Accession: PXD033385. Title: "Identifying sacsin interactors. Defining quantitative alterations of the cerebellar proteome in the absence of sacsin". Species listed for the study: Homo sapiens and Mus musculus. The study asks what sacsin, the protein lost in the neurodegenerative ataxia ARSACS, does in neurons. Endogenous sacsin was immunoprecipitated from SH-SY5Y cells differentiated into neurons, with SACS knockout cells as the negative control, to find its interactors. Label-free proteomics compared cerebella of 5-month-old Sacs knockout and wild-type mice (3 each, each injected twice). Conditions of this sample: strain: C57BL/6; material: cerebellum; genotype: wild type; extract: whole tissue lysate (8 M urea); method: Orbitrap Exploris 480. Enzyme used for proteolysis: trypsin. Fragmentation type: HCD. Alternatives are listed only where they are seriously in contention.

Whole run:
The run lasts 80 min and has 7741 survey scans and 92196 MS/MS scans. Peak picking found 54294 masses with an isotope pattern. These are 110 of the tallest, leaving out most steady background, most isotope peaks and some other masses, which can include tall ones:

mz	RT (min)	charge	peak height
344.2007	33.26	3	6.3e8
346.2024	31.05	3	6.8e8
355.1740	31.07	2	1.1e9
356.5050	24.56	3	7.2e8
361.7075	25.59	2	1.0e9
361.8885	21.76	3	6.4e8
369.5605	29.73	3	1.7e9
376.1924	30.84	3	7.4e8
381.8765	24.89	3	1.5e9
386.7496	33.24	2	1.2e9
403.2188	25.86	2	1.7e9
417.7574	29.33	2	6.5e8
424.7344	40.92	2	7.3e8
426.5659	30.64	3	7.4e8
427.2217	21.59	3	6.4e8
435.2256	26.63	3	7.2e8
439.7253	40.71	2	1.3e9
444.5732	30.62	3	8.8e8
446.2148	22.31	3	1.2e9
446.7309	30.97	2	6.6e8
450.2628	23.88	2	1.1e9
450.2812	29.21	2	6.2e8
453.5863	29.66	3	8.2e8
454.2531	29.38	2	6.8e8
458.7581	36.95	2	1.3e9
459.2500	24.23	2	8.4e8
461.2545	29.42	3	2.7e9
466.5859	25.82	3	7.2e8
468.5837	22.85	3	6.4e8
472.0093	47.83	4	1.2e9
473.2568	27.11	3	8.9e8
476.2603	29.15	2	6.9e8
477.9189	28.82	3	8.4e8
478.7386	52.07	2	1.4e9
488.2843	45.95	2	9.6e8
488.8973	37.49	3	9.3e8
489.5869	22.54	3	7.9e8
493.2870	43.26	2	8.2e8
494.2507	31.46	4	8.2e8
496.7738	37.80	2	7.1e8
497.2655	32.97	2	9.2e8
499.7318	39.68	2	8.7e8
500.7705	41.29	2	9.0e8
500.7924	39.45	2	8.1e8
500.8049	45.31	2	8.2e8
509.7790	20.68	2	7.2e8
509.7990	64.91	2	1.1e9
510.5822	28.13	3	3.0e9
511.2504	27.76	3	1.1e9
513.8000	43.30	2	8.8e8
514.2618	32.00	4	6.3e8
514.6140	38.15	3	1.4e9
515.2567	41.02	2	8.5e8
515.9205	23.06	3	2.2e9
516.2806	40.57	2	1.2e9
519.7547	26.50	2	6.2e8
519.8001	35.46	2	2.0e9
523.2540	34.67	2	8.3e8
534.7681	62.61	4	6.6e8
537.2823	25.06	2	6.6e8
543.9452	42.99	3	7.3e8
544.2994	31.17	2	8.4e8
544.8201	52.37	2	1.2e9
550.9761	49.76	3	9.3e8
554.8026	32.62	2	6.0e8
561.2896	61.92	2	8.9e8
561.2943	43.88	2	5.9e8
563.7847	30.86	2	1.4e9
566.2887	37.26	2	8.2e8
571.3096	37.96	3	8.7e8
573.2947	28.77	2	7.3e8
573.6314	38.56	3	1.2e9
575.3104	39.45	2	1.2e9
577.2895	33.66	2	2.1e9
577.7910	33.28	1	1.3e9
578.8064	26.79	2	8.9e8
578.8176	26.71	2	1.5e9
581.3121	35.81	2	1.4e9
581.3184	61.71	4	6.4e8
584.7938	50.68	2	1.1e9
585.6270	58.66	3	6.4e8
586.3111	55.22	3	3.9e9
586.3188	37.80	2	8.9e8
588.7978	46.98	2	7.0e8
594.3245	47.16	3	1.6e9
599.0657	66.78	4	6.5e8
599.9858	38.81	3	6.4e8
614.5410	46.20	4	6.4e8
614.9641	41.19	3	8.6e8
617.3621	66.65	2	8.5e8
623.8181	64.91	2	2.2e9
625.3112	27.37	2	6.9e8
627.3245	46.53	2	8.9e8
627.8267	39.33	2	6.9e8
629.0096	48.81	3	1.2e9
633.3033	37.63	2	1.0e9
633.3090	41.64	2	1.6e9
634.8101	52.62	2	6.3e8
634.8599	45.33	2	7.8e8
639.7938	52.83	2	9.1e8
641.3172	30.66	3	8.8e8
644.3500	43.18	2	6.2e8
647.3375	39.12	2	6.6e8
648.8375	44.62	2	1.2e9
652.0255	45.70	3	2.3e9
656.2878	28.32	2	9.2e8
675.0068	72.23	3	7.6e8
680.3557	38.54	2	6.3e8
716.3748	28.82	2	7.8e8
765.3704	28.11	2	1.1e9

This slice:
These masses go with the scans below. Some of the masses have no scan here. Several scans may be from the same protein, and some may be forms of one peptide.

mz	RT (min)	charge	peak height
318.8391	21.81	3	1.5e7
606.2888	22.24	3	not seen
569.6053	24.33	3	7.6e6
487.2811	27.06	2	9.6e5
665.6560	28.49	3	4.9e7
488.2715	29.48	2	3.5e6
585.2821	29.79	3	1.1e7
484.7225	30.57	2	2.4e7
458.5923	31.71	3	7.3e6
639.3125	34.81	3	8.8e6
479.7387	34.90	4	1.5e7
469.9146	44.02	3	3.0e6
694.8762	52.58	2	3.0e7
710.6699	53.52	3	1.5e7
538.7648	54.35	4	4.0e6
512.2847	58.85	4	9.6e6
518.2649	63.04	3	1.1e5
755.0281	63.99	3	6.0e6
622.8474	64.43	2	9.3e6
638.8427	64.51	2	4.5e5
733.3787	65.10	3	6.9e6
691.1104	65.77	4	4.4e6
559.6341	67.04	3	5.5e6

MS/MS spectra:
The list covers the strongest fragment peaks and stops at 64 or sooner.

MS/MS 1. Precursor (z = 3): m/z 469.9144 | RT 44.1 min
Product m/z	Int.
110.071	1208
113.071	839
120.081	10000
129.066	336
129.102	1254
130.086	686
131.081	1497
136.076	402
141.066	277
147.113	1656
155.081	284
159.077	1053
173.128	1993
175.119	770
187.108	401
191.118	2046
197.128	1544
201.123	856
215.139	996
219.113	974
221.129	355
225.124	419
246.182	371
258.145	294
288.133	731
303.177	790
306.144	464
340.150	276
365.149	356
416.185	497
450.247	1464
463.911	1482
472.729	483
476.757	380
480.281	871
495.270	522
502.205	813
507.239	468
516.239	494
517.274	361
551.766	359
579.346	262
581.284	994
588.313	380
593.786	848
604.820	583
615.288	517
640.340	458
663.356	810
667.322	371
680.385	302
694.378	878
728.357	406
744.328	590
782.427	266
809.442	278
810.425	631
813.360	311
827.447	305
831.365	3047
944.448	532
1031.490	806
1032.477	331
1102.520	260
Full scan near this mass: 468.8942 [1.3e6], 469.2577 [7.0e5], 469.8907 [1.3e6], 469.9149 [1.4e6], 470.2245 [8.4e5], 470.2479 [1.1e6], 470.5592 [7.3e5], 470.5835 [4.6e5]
Fragment matches: y1+ (175.119) | y3+ (303.177) | y4+ (450.247) | y5+ (581.284) | y6+ (728.357) | y11++ (604.820) | y12++ (640.340) | b7+ (680.385) | b8+ (827.447) | b5-NH3+ (495.270) | b7-NH3+ (663.356) | b8-H2O+ (809.442) | b8-NH3+ (810.425) | precursor-H2O+++ (463.911) | immonium F (120.081)
Leading candidate: QAVRGPAFMFGAR, probability 99%

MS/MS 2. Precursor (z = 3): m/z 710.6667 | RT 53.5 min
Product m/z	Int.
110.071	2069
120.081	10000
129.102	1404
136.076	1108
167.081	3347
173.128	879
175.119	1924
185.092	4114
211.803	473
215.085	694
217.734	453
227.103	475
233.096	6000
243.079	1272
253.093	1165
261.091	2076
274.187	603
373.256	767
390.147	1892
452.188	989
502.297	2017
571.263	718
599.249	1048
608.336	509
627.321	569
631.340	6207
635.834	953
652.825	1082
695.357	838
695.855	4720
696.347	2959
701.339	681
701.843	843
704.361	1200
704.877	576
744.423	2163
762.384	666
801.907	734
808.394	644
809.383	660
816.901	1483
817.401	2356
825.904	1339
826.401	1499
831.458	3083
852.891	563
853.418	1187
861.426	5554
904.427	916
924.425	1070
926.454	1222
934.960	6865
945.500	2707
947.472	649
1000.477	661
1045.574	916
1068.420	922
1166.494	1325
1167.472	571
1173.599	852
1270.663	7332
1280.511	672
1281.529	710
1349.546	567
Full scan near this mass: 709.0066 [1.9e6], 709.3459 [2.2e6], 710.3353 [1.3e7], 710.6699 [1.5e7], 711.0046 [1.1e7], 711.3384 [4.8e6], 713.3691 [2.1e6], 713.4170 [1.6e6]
Fragment matches: none made
Leading candidate: no peptide assigned
Some peaks fit a peptide that may have been co-isolated: EMFAQDHPEVNSLEEVVR/3 at m/z 710.34, with y1+ (175.119) | b2+ (261.091) | y2+ (274.187) | y3+ (373.256) | y4+ (502.297) | y5+ (631.340) | y6+ (744.423) | y7+ (831.458) | y8+ (945.500) | y11+ (1270.663)

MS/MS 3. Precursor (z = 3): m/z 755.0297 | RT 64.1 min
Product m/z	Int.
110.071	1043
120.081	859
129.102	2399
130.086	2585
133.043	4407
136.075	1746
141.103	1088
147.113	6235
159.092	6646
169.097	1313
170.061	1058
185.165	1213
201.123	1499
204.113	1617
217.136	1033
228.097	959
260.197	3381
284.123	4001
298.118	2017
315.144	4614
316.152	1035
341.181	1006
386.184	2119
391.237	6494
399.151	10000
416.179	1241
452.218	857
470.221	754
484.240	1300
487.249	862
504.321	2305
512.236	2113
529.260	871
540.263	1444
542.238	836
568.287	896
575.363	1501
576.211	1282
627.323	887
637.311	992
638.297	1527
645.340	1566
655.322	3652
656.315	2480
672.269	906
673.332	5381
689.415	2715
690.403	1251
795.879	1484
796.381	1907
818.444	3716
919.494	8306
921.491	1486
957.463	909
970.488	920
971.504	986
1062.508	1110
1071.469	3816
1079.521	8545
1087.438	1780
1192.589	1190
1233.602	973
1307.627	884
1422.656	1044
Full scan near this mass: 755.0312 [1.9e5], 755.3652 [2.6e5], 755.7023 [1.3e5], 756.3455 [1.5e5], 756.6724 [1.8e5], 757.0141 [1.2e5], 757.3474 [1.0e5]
Fragment matches: y1+ (147.113) | y2+ (260.197) | y3+ (391.237) | y4+ (504.321) | y5+ (575.363) | y7+ (818.444) | y8+ (919.494) | y9+ (1079.521) | y9++ (540.263) | y10+ (1192.589) | y11+ (1307.627) | y12+ (1422.656) | y14++ (795.879) | b2+ (315.144) | b3+ (386.184) | b6+ (673.332) | b10+ (1071.469) | y1-H2O+ (129.102) | y1-NH3+ (130.086) | y9-NH3+ (1062.508) | b2-NH3+ (298.118) | b5-H2O+ (542.238) | b6-H2O+ (655.322) | b6-NH3+ (656.315) | int(PA-CO) (141.103) | int(PA) (169.097) | int(SL) (201.123) | int(PAD) (284.123) | int(PADD) (399.151) | int(TENA) (416.179) | int(PADDL) (512.236) | int(PADDLC[Carbamidomethyl]) (672.269) | immonium C(cam) (133.043) | immonium W (159.092) | y14++ M+1 (796.381)
Leading candidate: WQASSLPADDLC[Carbamidomethyl]TENAIMLK, probability 99%

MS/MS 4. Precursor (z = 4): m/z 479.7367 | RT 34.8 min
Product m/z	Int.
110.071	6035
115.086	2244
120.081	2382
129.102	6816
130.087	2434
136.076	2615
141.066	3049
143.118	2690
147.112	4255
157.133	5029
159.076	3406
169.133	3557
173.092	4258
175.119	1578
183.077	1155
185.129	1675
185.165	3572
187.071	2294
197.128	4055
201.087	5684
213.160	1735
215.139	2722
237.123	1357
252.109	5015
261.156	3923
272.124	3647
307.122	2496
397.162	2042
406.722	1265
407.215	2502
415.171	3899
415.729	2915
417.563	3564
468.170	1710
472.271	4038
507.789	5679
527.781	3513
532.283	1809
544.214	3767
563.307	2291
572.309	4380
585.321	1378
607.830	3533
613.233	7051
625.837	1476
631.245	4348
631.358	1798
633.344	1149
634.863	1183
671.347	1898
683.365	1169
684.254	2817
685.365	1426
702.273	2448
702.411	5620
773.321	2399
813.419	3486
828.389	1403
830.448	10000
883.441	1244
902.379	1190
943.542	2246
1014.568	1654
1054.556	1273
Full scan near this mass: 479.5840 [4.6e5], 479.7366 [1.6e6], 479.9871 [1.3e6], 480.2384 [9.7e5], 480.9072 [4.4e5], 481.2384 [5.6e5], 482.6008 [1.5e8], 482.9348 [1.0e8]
Fragment matches: y1+ (147.112) | y2+ (261.156) | y4+ (532.283) | y5+ (631.358) | y7+ (830.448) | y7++ (415.729) | y8+ (943.542) | y8++ (472.271) | y9+ (1014.568) | y9++ (507.789) | y10++ (572.309) | y11++ (607.830) | b2+ (252.109) | b3+ (415.171) | b4+ (544.214) | b5+ (631.245) | b7+ (773.321) | b15++ (828.389) | y1-H2O+ (129.102) | y1-NH3+ (130.087) | y6-NH3+ (685.365) | y7-NH3+ (813.419) | y7-H2O++ (406.722) | y7-NH3++ (407.215) | y10-H2O++ (563.307) | b3-H2O+ (397.162) | b5-H2O+ (613.233) | b5-H2O++ (307.122) | int(SA-H2O) (141.066) | int(AI-CO) (157.133) | int(SA) (159.076) | int(AE-CO) (173.092) | int(AE-H2O) (183.077) | int(AI) (185.129) | int(AE) (201.087) | int(AAE) (272.124) | immonium H (110.071) | immonium Y (136.076)
Leading candidate: HNYESAAEAIQAVRDNK, probability 99%

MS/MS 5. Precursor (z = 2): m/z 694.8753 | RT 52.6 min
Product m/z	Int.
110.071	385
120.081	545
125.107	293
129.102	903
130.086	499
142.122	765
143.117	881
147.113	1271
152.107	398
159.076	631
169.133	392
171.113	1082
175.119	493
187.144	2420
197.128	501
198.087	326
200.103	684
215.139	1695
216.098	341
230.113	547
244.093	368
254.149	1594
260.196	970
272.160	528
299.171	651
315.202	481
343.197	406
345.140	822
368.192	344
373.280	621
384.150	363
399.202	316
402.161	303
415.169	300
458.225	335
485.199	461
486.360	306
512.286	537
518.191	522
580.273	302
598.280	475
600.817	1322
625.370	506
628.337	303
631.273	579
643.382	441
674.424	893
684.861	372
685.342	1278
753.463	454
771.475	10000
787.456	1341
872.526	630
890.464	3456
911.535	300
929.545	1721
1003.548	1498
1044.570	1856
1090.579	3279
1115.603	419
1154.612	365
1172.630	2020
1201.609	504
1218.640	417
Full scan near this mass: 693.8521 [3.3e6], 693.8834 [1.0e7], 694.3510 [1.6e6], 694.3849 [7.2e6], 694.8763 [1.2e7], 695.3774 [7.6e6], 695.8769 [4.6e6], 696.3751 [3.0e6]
Fragment matches: y1+ (147.113) | y2+ (260.196) | y3+ (373.280) | y4+ (486.360) | y7+ (787.456) | y8+ (890.464) | y9+ (1003.548) | y10+ (1090.579) | y11+ (1218.640) | b2+ (171.113) | b3+ (299.171) | y1-H2O+ (129.102) | y1-NH3+ (130.086) | y11-NH3+ (1201.609) | y11-H2O++ (600.817) | b4-H2O+ (368.192) | a2+ (143.117)
Leading candidate: VAQSLCGEDLIIK, probability 99%

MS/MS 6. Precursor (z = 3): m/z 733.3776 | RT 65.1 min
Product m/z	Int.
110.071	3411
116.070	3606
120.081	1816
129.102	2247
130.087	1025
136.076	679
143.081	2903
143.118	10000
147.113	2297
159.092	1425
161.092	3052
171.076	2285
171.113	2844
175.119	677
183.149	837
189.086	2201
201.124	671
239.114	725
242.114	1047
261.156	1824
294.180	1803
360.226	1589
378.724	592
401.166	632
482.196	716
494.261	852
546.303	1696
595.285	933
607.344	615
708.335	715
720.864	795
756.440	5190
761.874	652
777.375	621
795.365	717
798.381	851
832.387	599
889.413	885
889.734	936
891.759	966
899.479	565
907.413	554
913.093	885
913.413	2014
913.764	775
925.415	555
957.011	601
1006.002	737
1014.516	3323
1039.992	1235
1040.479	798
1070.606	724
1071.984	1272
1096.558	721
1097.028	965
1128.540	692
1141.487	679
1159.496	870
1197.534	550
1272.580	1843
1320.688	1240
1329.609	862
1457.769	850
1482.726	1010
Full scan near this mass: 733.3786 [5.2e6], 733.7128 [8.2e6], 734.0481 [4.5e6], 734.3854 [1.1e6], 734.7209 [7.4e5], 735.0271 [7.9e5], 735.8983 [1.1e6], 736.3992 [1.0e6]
Fragment matches: y1+ (147.113) | y2+ (261.156) | y3+ (360.226) | y4+ (546.303) | y6+ (756.440) | y6++ (378.724) | y9+ (1070.606) | y11+ (1320.688) | y12+ (1457.769) | y15++ (899.479) | y16++ (957.011) | y17++ (1014.516) | b2+ (171.113) | b4+ (401.166) | b10+ (1128.540) | b12+ (1329.609) | y1-H2O+ (129.102) | y1-NH3+ (130.087) | y12-NH3++ (720.864) | y17-NH3++ (1006.002) | b11-H2O+ (1197.534) | b14-NH3++ (761.874) | a2+ (143.118) | immonium H (110.071) | immonium Y (136.076) | immonium W (159.092)
Leading candidate: AVDDLNLHSYSNLPIWVNK, probability 99%

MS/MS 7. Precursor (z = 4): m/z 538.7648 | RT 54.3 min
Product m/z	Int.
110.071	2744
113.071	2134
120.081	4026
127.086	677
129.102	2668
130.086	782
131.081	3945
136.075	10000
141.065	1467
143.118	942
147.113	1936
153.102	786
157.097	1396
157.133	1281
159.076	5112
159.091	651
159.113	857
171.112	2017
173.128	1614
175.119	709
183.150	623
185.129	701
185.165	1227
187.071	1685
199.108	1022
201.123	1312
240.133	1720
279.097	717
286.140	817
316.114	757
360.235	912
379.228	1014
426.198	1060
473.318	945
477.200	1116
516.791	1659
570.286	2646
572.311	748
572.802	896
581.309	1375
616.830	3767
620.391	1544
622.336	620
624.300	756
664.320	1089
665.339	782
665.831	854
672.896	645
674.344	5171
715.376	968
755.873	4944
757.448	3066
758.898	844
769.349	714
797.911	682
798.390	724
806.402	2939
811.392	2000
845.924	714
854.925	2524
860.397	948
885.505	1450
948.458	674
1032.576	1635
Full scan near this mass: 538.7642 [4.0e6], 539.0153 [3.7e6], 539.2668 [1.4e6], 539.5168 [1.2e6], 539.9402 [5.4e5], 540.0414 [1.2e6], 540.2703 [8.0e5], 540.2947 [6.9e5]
Fragment matches: y1+ (147.113) | y3+ (360.235) | y4+ (473.318) | y5+ (620.391) | y6+ (757.448) | y6++ (379.228) | y7+ (885.505) | y8+ (1032.576) | y8++ (516.791) | y9++ (581.309) | y10++ (616.830) | y11++ (674.344) | y12++ (755.873) | y13++ (806.402) | y14++ (854.925) | y14+++ (570.286) | b2+ (159.076) | y1-H2O+ (129.102) | y1-NH3+ (130.086) | y9-H2O++ (572.311) | y9-NH3++ (572.802) | y11-NH3++ (665.831) | y14-H2O++ (845.924) | b2-H2O+ (141.065) | b3-H2O+ (240.133) | b5-H2O+ (426.198) | b7-H2O+ (624.300) | a2+ (131.081) | int(VG) (157.097) | int(PT-CO) (171.112) | int(TV-CO) (173.128) | int(GE) (187.071) | int(PT) (199.108) | int(TV) (201.123) | int(YD) (279.097) | int(VGE) (286.140) | int(DAE) (316.114) | int(PTYD) (477.200) | immonium H (110.071) | immonium F (120.081) | immonium Y (136.075)
Leading candidate: GTVGEPTYDAEFQHFLRGK, probability 99%

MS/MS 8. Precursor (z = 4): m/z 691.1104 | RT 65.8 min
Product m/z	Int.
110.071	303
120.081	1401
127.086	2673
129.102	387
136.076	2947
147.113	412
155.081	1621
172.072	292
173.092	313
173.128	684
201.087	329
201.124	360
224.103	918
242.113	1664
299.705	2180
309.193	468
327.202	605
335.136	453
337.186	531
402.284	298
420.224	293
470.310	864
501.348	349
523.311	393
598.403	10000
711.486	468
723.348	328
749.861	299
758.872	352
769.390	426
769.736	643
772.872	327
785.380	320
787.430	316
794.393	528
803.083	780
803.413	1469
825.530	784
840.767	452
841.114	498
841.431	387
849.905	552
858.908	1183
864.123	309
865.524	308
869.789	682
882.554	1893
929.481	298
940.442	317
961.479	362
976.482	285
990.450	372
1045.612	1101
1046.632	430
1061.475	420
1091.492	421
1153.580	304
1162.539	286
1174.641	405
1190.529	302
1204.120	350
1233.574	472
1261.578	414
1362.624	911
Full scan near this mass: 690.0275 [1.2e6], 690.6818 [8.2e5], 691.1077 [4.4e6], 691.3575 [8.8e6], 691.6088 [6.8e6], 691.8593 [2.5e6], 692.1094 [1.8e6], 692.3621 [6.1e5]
Fragment matches: y1+ (147.113) | y3+ (402.284) | y4+ (501.348) | y5+ (598.403) | y5++ (299.705) | y6+ (711.486) | y7+ (825.530) | y8+ (882.554) | y9+ (1045.612) | y9++ (523.311) | y10+ (1174.641) | y20++ (1153.580) | y20+++ (769.390) | y21++ (1204.120) | y21+++ (803.083) | y22+++ (840.767) | y23+++ (869.789) | b2+ (155.081) | b3+ (242.113) | b8+ (785.380) | b13++ (723.348) | b14++ (758.872) | b15++ (794.393) | b16++ (858.908) | b17++ (940.442) | y1-H2O+ (129.102) | y8-NH3+ (865.524) | b3-H2O+ (224.103) | b4-H2O+ (337.186) | b14-H2O++ (749.861) | b16-H2O++ (849.905) | a2+ (127.086) | int(GN) (172.072) | int(TA) (173.092) | int(SL-CO) (173.128) | int(AE) (201.087) | int(SL) (201.124) | int(YGN) (335.136) | immonium F (120.081) | immonium Y (136.076) | y21+++ M+1 (803.413)
Leading candidate: GPSLTAEEERFLDAAEYGNIPVVRK, probability 99%

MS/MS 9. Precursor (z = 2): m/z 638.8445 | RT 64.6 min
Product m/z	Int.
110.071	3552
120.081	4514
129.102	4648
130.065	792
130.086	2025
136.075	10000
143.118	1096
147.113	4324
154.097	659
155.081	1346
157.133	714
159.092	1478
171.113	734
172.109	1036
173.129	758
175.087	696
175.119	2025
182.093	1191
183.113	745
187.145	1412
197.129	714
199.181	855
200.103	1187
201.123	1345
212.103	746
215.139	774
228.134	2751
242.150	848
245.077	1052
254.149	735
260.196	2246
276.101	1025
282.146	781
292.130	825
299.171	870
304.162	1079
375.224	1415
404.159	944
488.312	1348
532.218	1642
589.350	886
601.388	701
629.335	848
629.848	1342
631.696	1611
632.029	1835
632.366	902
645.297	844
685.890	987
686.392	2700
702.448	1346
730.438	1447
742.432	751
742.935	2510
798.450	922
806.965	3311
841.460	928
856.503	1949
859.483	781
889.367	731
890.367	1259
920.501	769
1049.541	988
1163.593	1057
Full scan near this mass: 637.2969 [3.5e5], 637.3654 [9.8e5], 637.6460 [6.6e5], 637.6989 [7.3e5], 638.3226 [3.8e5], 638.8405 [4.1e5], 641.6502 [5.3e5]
Fragment matches: y1+ (147.113) | y3+ (375.224) | y4+ (488.312) | y5+ (589.350) | y6+ (702.448) | y7+ (920.501) | y8+ (1049.541) | y9+ (1163.593) | b2+ (228.134) | y1-H2O+ (129.102) | y1-NH3+ (130.086) | precursor-H2O++ (629.848) | immonium W (159.092)
Leading candidate: INEW[Dioxidation]LTLVEK, probability 90%

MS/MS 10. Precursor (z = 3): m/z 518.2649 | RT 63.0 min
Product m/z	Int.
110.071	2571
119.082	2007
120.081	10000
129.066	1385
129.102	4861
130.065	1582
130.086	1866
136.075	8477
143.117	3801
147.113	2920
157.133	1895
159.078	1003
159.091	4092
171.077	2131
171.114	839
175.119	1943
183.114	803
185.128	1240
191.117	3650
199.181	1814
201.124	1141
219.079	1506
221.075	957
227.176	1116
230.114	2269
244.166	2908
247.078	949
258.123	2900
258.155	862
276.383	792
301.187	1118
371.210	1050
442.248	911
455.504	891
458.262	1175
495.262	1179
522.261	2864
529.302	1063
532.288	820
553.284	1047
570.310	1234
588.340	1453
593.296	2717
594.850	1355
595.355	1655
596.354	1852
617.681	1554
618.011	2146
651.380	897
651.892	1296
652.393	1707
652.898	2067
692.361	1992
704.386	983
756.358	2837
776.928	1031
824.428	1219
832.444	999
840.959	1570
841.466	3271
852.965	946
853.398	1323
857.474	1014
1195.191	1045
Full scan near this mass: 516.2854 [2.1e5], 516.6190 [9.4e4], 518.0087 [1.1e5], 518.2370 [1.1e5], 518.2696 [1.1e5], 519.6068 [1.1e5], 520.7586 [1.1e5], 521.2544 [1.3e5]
Fragment matches: y1+ (147.113) | y4+ (522.261) | y5+ (593.296) | y6+ (756.358) | b2+ (258.123) | b3+ (371.210) | b4+ (442.248) | b5+ (570.310) | y1-H2O+ (129.102) | y1-NH3+ (130.086) | y4-CH4SO+ (458.262) | y5-CH4SO+ (529.302) | y6-CH4SO+ (692.361) | b5-NH3+ (553.284) | immonium Y (136.075) | immonium W (159.091)
Leading candidate: WAIAQLNYADM[Oxidation]LK, probability 99%

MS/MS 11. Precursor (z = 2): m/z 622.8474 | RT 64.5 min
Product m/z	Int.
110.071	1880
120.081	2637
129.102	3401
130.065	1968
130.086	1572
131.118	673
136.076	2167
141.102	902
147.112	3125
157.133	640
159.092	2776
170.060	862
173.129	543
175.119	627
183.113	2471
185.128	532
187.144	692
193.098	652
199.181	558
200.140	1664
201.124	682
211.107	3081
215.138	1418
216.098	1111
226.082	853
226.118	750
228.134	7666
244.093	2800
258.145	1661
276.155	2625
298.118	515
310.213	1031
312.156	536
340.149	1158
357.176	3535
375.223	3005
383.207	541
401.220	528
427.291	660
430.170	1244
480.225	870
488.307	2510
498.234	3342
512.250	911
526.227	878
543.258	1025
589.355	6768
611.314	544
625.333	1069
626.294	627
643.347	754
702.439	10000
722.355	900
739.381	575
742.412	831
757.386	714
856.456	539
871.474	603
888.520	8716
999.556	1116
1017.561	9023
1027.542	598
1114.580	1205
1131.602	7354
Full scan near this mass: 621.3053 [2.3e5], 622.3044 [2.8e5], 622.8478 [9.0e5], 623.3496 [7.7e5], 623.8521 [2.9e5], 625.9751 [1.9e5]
Against scan 9, the neutral mass is about 31.99 Da lighter. The peaks in common include that scan's b2+, y1+, y3+, y4+, y5+ and y6+. Shifted by that mass: that scan's y7+ to 888.520, y8+ to 1017.561, y9+ to 1131.602.
Fragment matches: y1+ (147.112) | y2+ (276.155) | y3+ (375.223) | y4+ (488.307) | y5+ (589.355) | y6+ (702.439) | y7+ (888.520) | y8+ (1017.561) | y9+ (1131.602) | b2+ (228.134) | b3+ (357.176) | b4+ (543.258) | b6+ (757.386) | y1-H2O+ (129.102) | y1-NH3+ (130.086) | y2-H2O+ (258.145) | y8-H2O+ (999.556) | y9-NH3+ (1114.580) | b2-NH3+ (211.107) | b3-NH3+ (340.149) | b4-NH3+ (526.227) | b6-H2O+ (739.381) | a2+ (200.140) | int(LT-CO) (187.144) | int(LT) (215.138) | int(NE-CO) (216.098) | int(NE-H2O) (226.082) | int(NE) (244.093) | int(WLT-H2O) (383.207) | int(WLT) (401.220) | int(LTLV) (427.291) | int(NEW) (430.170) | immonium W (159.092)
Leading candidate: INEWLTLVEK, probability 99%

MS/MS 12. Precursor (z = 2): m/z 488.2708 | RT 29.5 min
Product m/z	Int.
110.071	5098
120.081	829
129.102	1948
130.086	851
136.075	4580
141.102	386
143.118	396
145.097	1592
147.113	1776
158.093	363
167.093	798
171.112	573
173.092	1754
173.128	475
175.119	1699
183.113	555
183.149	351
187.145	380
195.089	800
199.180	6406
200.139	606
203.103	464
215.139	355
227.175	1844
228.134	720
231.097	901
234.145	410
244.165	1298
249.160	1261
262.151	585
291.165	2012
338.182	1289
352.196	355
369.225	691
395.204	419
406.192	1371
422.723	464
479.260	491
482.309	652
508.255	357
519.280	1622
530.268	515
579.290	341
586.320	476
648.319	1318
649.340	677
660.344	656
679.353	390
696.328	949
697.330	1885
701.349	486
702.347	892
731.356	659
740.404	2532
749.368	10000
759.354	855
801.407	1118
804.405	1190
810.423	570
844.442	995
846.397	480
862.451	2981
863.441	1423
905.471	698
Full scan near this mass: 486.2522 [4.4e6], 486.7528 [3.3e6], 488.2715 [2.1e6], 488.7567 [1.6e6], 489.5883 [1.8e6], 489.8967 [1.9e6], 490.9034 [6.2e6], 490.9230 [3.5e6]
Fragment matches: y1+ (147.113) | y2+ (234.145) | y3+ (291.165) | y4+ (406.192) | y5+ (519.280) | y6+ (648.319) | y7+ (749.368) | y8+ (862.451) | b2+ (227.175) | y1-H2O+ (129.102) | y1-NH3+ (130.086) | y4-NH3++ (195.089) | y7-H2O+ (731.356) | y8-H2O+ (844.442) | y8-H2O++ (422.723) | a2+ (199.180) | int(LT-CO) (187.145) | int(TE-CO) (203.103) | int(LT) (215.139) | int(TE) (231.097)
Leading candidate: ILTELDGSK, probability 99%

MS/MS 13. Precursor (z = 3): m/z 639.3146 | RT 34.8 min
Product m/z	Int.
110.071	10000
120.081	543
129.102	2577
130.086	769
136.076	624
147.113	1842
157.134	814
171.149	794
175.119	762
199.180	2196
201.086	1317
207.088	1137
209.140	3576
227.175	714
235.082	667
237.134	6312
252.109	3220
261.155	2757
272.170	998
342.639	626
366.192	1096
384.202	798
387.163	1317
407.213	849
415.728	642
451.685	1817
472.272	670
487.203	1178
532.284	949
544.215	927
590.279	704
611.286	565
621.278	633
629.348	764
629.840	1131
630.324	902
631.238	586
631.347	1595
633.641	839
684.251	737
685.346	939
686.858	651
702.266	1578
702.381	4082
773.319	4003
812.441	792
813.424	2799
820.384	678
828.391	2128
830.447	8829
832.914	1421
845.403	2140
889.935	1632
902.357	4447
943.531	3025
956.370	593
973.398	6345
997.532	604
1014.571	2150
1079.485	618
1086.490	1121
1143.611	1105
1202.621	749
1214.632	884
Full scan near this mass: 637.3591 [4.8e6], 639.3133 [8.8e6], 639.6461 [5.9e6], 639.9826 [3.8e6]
Same neutral mass as scan 4, in a different charge state and at about the same time. Recurring here: scan 4's y2+, y4+, y5+, y7+, y7++, y8+, y8++ and y9+.
Fragment matches: y1+ (147.113) | y2+ (261.155) | y4+ (532.284) | y5+ (631.347) | y6+ (702.381) | y7+ (830.447) | y7++ (415.728) | y8+ (943.531) | y8++ (472.272) | y9+ (1014.571) | y10+ (1143.611) | y13++ (686.858) | y15++ (832.914) | y16++ (889.935) | b2+ (252.109) | b4+ (544.215) | b7+ (773.319) | b7++ (387.163) | b8+ (902.357) | b8++ (451.685) | b9+ (973.398) | b9++ (487.203) | b10+ (1086.490) | b15++ (828.391) | y1-H2O+ (129.102) | y1-NH3+ (130.086) | y7-H2O+ (812.441) | y7-NH3+ (813.424) | y7-NH3++ (407.213) | y9-NH3+ (997.532) | b2-NH3+ (235.082) | b6-H2O++ (342.639) | b9-NH3+ (956.370) | precursor-NH3+++ (633.641) | int(AE) (201.086) | immonium H (110.071) | immonium Y (136.076)
Leading candidate: HNYESAAEAIQAVRDNK, probability 99%

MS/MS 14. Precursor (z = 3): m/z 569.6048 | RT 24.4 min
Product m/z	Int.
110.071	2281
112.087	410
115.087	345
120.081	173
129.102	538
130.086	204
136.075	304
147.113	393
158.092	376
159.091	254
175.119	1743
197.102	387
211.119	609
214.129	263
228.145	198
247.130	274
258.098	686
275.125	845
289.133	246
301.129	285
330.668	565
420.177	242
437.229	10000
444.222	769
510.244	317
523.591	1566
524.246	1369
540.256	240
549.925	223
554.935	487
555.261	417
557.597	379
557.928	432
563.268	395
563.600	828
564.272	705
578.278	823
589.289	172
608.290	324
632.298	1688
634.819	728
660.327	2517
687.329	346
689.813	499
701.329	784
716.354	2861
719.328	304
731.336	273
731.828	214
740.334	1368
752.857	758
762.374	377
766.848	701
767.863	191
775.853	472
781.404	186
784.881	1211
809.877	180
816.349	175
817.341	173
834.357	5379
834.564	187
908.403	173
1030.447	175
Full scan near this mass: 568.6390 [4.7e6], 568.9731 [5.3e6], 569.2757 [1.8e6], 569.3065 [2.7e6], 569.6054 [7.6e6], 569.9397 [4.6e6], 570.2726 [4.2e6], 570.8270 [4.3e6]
Fragment matches: y1+ (175.119) | y5+ (660.327) | y5++ (330.668) | y7++ (437.229) | y12++ (689.813) | y13++ (740.334) | b2+ (228.145) | b4+ (444.222) | b6+ (632.298) | b7+ (719.328) | b8+ (834.357) | b10++ (524.246) | b12++ (608.290) | b13++ (701.329) | b14++ (766.848) | y1-NH3+ (158.092) | y2-NH3+ (289.133) | y13-H2O++ (731.336) | y13-NH3++ (731.828) | y14-NH3++ (809.877) | b2-NH3+ (211.119) | b8-H2O+ (816.349) | b10-NH3+ (1030.447) | precursor-H2O+++ (563.600) | int(GR) (214.129) | immonium R-NH3 (112.087) | immonium W (159.091)
Leading candidate: ARTDSTSDGRPAWMR, probability 99%

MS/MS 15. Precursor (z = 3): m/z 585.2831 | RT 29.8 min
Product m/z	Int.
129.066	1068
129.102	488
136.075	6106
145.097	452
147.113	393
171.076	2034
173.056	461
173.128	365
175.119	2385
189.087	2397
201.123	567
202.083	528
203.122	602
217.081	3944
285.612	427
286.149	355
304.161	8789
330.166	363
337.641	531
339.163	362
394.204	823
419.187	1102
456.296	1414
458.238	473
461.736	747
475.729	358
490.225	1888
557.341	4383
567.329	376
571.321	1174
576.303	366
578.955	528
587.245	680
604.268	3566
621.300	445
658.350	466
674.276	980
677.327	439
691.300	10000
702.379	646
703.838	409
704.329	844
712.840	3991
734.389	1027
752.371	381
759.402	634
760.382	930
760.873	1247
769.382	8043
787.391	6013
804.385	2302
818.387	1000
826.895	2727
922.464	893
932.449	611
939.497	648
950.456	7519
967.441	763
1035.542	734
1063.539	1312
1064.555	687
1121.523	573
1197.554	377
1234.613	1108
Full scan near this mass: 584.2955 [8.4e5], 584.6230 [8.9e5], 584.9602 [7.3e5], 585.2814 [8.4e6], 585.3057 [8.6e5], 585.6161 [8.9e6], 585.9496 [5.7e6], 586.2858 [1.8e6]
Fragment matches: y1+ (175.119) | y2+ (304.161) | y3+ (419.187) | y4+ (490.225) | y5+ (604.268) | y6+ (691.300) | y7+ (804.385) | y8+ (967.441) | y11++ (677.327) | y12++ (712.840) | y13++ (769.382) | y14++ (826.895) | b2+ (217.081) | b3+ (330.166) | b6+ (658.350) | b7+ (787.391) | b7++ (394.204) | b8+ (950.456) | b8++ (475.729) | b9+ (1063.539) | y2-H2O+ (286.149) | y5-NH3+ (587.245) | y6-NH3+ (674.276) | y6-NH3++ (337.641) | y12-H2O++ (703.838) | y12-NH3++ (704.329) | y13-H2O++ (760.382) | y13-NH3++ (760.873) | y14-NH3++ (818.387) | b8-H2O+ (932.449) | a2+ (189.087) | a7+ (759.402) | a8+ (922.464) | a9+ (1035.542) | int(LS-CO) (173.128) | int(LS) (201.123) | int(SN) (202.083) | int(ARTE) (458.238) | immonium Y (136.075)
Leading candidate: TDIARTEYLSNADER, probability 99%

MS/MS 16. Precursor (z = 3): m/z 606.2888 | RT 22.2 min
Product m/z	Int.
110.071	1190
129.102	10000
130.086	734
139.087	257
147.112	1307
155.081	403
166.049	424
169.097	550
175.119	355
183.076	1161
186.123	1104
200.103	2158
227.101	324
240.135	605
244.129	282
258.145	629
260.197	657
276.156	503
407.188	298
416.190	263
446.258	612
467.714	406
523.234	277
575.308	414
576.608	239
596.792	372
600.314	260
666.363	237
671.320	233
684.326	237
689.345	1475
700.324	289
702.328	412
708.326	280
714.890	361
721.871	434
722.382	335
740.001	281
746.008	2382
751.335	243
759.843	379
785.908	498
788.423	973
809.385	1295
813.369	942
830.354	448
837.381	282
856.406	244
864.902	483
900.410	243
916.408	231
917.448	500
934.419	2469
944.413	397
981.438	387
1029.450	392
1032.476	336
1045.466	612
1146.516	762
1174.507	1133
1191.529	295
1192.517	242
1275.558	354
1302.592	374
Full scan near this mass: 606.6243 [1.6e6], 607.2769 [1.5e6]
Fragment matches: y1+ (147.112) | y2+ (260.197) | y4+ (446.258) | y5+ (575.308) | y6+ (689.345) | y7+ (788.423) | y8+ (917.448) | y9+ (1032.476) | y10+ (1146.516) | y11+ (1275.558) | y12++ (702.328) | y13++ (759.843) | y14++ (809.385) | b2+ (200.103) | b8+ (900.410) | b9+ (1029.450) | y1-H2O+ (129.102) | y1-NH3+ (130.086) | y13-NH3++ (751.335) | y15-NH3++ (864.902) | b2-NH3+ (183.076)
Leading candidate: AQVDKENDEVNEGELK, probability 99%

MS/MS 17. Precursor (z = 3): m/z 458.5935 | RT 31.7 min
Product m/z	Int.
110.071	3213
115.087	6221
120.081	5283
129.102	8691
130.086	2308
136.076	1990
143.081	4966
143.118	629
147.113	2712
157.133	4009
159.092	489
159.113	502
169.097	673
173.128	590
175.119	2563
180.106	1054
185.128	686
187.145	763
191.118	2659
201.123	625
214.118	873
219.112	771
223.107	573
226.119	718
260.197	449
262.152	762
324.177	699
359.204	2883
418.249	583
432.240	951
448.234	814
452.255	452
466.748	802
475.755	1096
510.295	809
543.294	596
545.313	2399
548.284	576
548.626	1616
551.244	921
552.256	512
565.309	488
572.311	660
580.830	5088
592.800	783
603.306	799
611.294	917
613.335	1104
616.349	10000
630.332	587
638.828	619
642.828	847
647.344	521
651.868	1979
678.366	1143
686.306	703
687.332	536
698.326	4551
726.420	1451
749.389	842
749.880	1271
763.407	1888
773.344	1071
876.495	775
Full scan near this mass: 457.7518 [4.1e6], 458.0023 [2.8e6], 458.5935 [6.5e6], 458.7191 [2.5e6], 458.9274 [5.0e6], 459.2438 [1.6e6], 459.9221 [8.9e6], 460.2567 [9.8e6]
Fragment matches: y1+ (175.119) | y4+ (565.309) | y6+ (763.407) | y7+ (876.495) | y9++ (545.313) | y10++ (580.830) | y11++ (616.349) | y12++ (651.868) | b2+ (143.081) | b3+ (214.118) | y4-NH3+ (548.284) | y10-NH3++ (572.311) | a2+ (115.087) | immonium Y (136.076)
Leading candidate: AAAAGRIPTNYLR, probability 99%
Another precursor seems to contribute: SGKYDLDFKSPDDPSR/4 at m/z 457.47, with y2+ (262.152) | y3+ (359.204) | b5+ (551.244) | y6+ (686.306) | y7+ (773.344)

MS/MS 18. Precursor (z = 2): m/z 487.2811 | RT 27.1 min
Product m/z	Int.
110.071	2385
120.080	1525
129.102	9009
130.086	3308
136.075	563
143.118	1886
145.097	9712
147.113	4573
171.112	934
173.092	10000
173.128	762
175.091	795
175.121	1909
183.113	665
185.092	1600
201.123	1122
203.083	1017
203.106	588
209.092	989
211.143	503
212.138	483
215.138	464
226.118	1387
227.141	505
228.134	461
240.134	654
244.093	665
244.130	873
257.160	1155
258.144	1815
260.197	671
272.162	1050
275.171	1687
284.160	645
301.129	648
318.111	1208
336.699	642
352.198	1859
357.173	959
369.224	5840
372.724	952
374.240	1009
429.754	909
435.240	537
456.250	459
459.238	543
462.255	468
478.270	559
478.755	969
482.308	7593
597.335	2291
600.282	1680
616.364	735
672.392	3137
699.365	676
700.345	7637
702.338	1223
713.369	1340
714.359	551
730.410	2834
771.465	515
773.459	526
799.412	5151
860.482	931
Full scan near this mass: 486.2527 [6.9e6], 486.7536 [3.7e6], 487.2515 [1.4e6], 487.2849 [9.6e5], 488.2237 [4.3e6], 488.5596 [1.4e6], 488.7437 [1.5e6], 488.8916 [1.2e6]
Fragment matches: y1+ (147.113) | y4+ (462.255) | y6+ (672.392) | y6++ (336.699) | y7+ (771.465) | y1-H2O+ (129.102) | y1-NH3+ (130.086) | b2-H2O+ (185.092) | b3-H2O+ (284.160) | precursor-H2O++ (478.270)
Leading candidate: TTVPIVESK, probability 75%

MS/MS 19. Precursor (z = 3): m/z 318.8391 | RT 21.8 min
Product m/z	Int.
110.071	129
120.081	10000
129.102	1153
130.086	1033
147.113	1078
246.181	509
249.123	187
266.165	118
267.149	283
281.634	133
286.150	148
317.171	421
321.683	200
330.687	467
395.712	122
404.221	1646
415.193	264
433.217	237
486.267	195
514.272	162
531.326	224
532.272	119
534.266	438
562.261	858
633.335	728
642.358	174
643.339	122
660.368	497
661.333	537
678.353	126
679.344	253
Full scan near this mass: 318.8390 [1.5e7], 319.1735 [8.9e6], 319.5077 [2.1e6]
Fragment matches: y1+ (147.113) | y2+ (246.181) | y4+ (531.326) | y4++ (266.165) | y5+ (660.368) | y5++ (330.687) | y6++ (404.221) | y1-H2O+ (129.102) | y1-NH3+ (130.086) | y5-H2O+ (642.358) | y5-NH3+ (643.339) | y5-H2O++ (321.683) | y6-NH3++ (395.712) | a2+ (267.149) | int(ER) (286.150) | int(ERE) (415.193) | int(FER) (433.217) | int(FERE) (562.261) | immonium F (120.081)
Leading candidate: FFEREVK, probability 99%

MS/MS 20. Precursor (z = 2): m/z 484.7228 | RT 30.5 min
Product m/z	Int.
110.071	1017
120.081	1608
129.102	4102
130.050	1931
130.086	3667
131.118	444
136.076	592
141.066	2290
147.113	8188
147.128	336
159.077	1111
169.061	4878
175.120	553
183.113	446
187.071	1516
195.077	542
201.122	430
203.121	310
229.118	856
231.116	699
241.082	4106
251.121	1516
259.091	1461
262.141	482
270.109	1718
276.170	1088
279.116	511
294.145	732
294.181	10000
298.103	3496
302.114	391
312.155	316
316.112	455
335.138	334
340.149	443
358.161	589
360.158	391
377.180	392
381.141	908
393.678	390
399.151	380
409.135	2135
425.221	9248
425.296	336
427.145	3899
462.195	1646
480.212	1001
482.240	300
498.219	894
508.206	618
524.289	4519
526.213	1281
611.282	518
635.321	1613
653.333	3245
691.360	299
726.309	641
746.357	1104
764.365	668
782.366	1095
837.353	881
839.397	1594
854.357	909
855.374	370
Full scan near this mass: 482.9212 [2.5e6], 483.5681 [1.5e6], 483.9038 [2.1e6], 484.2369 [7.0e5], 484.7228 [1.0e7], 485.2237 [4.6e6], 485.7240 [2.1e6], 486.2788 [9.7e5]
Fragment matches: y1+ (147.113) | y2+ (294.181) | y3+ (425.221) | y4+ (524.289) | y5+ (653.333) | y7+ (839.397) | b2+ (187.071) | b3+ (316.112) | y1-H2O+ (129.102) | y1-NH3+ (130.086) | y2-H2O+ (276.170) | y5-H2O+ (635.321) | y6-H2O+ (764.365) | b2-H2O+ (169.061) | b3-H2O+ (298.103) | b4-H2O+ (427.145) | b5-H2O+ (526.213) | a2+ (159.077) | int(EV-CO) (201.122) | int(VM-CO) (203.121) | int(EV) (229.118) | int(VM) (231.116) | int(EE-H2O) (241.082) | int(MF-CO) (251.121) | int(EE) (259.091) | int(MF) (279.116) | int(EEV-H2O) (340.149) | int(EEV) (358.161) | int(EVM) (360.158) | immonium F (120.081)
Leading candidate: EGEEVMFK, probability 99%

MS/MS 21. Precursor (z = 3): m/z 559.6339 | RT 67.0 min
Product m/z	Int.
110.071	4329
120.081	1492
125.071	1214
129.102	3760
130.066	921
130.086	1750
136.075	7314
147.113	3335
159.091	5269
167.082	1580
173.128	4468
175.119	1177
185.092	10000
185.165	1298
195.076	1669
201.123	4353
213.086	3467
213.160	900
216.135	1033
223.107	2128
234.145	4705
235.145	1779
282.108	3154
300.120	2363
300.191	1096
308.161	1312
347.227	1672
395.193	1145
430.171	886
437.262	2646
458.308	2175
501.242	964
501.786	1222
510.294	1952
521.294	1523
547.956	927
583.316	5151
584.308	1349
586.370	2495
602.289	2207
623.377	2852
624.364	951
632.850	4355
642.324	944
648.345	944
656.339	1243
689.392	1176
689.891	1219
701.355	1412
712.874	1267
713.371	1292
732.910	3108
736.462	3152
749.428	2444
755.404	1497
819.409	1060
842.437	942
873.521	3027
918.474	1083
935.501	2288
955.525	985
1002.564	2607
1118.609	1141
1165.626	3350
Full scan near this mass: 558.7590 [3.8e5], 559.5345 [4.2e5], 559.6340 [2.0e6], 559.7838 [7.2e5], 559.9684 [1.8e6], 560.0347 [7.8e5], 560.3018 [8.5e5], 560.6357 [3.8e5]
Fragment matches: y1+ (147.113) | y2+ (234.145) | y3+ (347.227) | y4+ (510.294) | y5+ (623.377) | y6+ (736.462) | y7+ (873.521) | y7++ (437.262) | y8+ (1002.564) | y8++ (501.786) | y9+ (1165.626) | y9++ (583.316) | y10++ (632.850) | y11++ (689.392) | y12++ (732.910) | y13+++ (521.294) | b2+ (213.086) | b3+ (300.120) | b10++ (584.308) | y1-H2O+ (129.102) | y1-NH3+ (130.086) | y2-H2O+ (216.135) | b2-H2O+ (195.076) | b3-H2O+ (282.108) | b4-H2O+ (395.193) | b12-H2O++ (713.371) | a2+ (185.092) | int(SL-CO) (173.128) | int(LV-CO) (185.165) | int(SL) (201.123) | int(LV) (213.160) | int(SLV) (300.191) | int(YEH) (430.171) | immonium H (110.071) | immonium Y (136.075) | y11++ M+1 (689.891)
Leading candidate: DPSLVYEHLLYLSK, probability 99%

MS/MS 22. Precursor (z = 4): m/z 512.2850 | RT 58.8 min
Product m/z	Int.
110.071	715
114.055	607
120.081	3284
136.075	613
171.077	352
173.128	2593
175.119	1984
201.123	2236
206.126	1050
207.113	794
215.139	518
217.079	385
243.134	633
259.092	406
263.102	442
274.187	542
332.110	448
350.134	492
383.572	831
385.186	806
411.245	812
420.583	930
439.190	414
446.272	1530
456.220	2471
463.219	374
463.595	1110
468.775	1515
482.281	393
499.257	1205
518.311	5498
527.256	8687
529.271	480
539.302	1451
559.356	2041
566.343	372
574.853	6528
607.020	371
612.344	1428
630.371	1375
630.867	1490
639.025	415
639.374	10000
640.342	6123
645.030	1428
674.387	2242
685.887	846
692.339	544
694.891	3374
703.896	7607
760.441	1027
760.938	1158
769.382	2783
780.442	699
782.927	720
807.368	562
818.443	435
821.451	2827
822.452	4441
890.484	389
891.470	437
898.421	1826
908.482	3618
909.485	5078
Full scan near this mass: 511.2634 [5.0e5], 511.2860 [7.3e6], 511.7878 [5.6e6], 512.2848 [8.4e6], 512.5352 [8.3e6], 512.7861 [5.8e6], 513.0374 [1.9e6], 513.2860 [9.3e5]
Fragment matches: y1+ (175.119) | y2+ (274.187) | y3+ (411.245) | y3++ (206.126) | y4+ (482.281) | y5+ (539.302) | y7+ (780.442) | y8++ (468.775) | y9++ (518.311) | y10++ (574.853) | y10+++ (383.572) | y11++ (639.374) | y12++ (703.896) | y13++ (760.441) | y17+++ (645.030) | b1+ (114.055) | b3+ (385.186) | b4+ (456.220) | b5+ (527.256) | b6+ (640.342) | b7+ (769.382) | b8+ (898.421) | b14++ (782.927) | b15++ (818.443) | y10-NH3++ (566.343) | y11-H2O++ (630.371) | y11-NH3++ (630.867) | y12-H2O++ (694.891) | b4-NH3+ (439.190) | a6+ (612.344) | int(LE-CO) (215.139) | int(LE) (243.134) | int(EE) (259.092) | immonium H (110.071) | y13++ M+1 (760.938)
Leading candidate: [Acetyl]-ADRAALEELVRLQGAHVR, probability 99%

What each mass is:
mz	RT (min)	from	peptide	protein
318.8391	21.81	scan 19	FFEREVK	Dync1h1
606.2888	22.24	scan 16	AQVDKENDEVNEGELK	Trpc3
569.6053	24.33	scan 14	ARTDSTSDGRPAWMR	Dync1h1
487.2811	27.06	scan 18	TTVPIVESK (uncertain)	Thoc2, if the peptide is right
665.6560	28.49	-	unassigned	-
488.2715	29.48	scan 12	ILTELDGSK	Spag1
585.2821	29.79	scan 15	TDIARTEYLSNADER	Dync1h1
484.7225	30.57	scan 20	EGEEVMFK	Dync1h1
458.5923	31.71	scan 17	AAAAGRIPTNYLR	Pnpt1
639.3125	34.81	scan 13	HNYESAAEAIQAVRDNK	Grin1
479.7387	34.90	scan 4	HNYESAAEAIQAVRDNK	Grin1
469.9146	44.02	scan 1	QAVRGPAFMFGAR	Trpc3
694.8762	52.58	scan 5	VAQSLCGEDLIIK	Tardbp
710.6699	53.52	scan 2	unassigned	-
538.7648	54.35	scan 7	GTVGEPTYDAEFQHFLRGK	Dync1h1
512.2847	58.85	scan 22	[Acetyl]-ADRAALEELVRLQGAHVR	Hars1
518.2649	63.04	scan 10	WAIAQLNYADM[Oxidation]LK	Dync1h1
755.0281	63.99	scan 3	WQASSLPADDLC[Carbamidomethyl]TENAIMLK	Dync1h1
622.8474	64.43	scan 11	INEWLTLVEK	Dync1h1
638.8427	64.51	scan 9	INEW[Dioxidation]LTLVEK	Dync1h1
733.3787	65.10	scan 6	AVDDLNLHSYSNLPIWVNK	Dync1h1
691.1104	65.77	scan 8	GPSLTAEEERFLDAAEYGNIPVVRK	Trpc3
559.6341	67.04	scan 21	DPSLVYEHLLYLSK	Spag1

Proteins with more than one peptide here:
- Scans 1, 8 and 16: 3 peptides of Short transient receptor potential channel 3 (Trpc3, Q9QZC1). These scans cover residues 82-119 and 852-867 of its 910 residues.
- Scans 3, 6, 7, 9, 10, 11, 14, 15, 19 and 20: 9 peptides of Cytoplasmic dynein 1 heavy chain 1 (Dync1h1, Q9JHU4). These scans cover residues 882-900, 1678-1685, 1696-1705, 3393-3405, 3543-3557, 3560-3579, 3892-3910, 4362-4376 and 4410-4416 of its 4644 residues.
- Scans 12 and 21: 2 peptides of Sperm-associated antigen 1 (Spag1, Q80ZX8). These scans cover residues 552-560 and 840-853 of its 901 residues.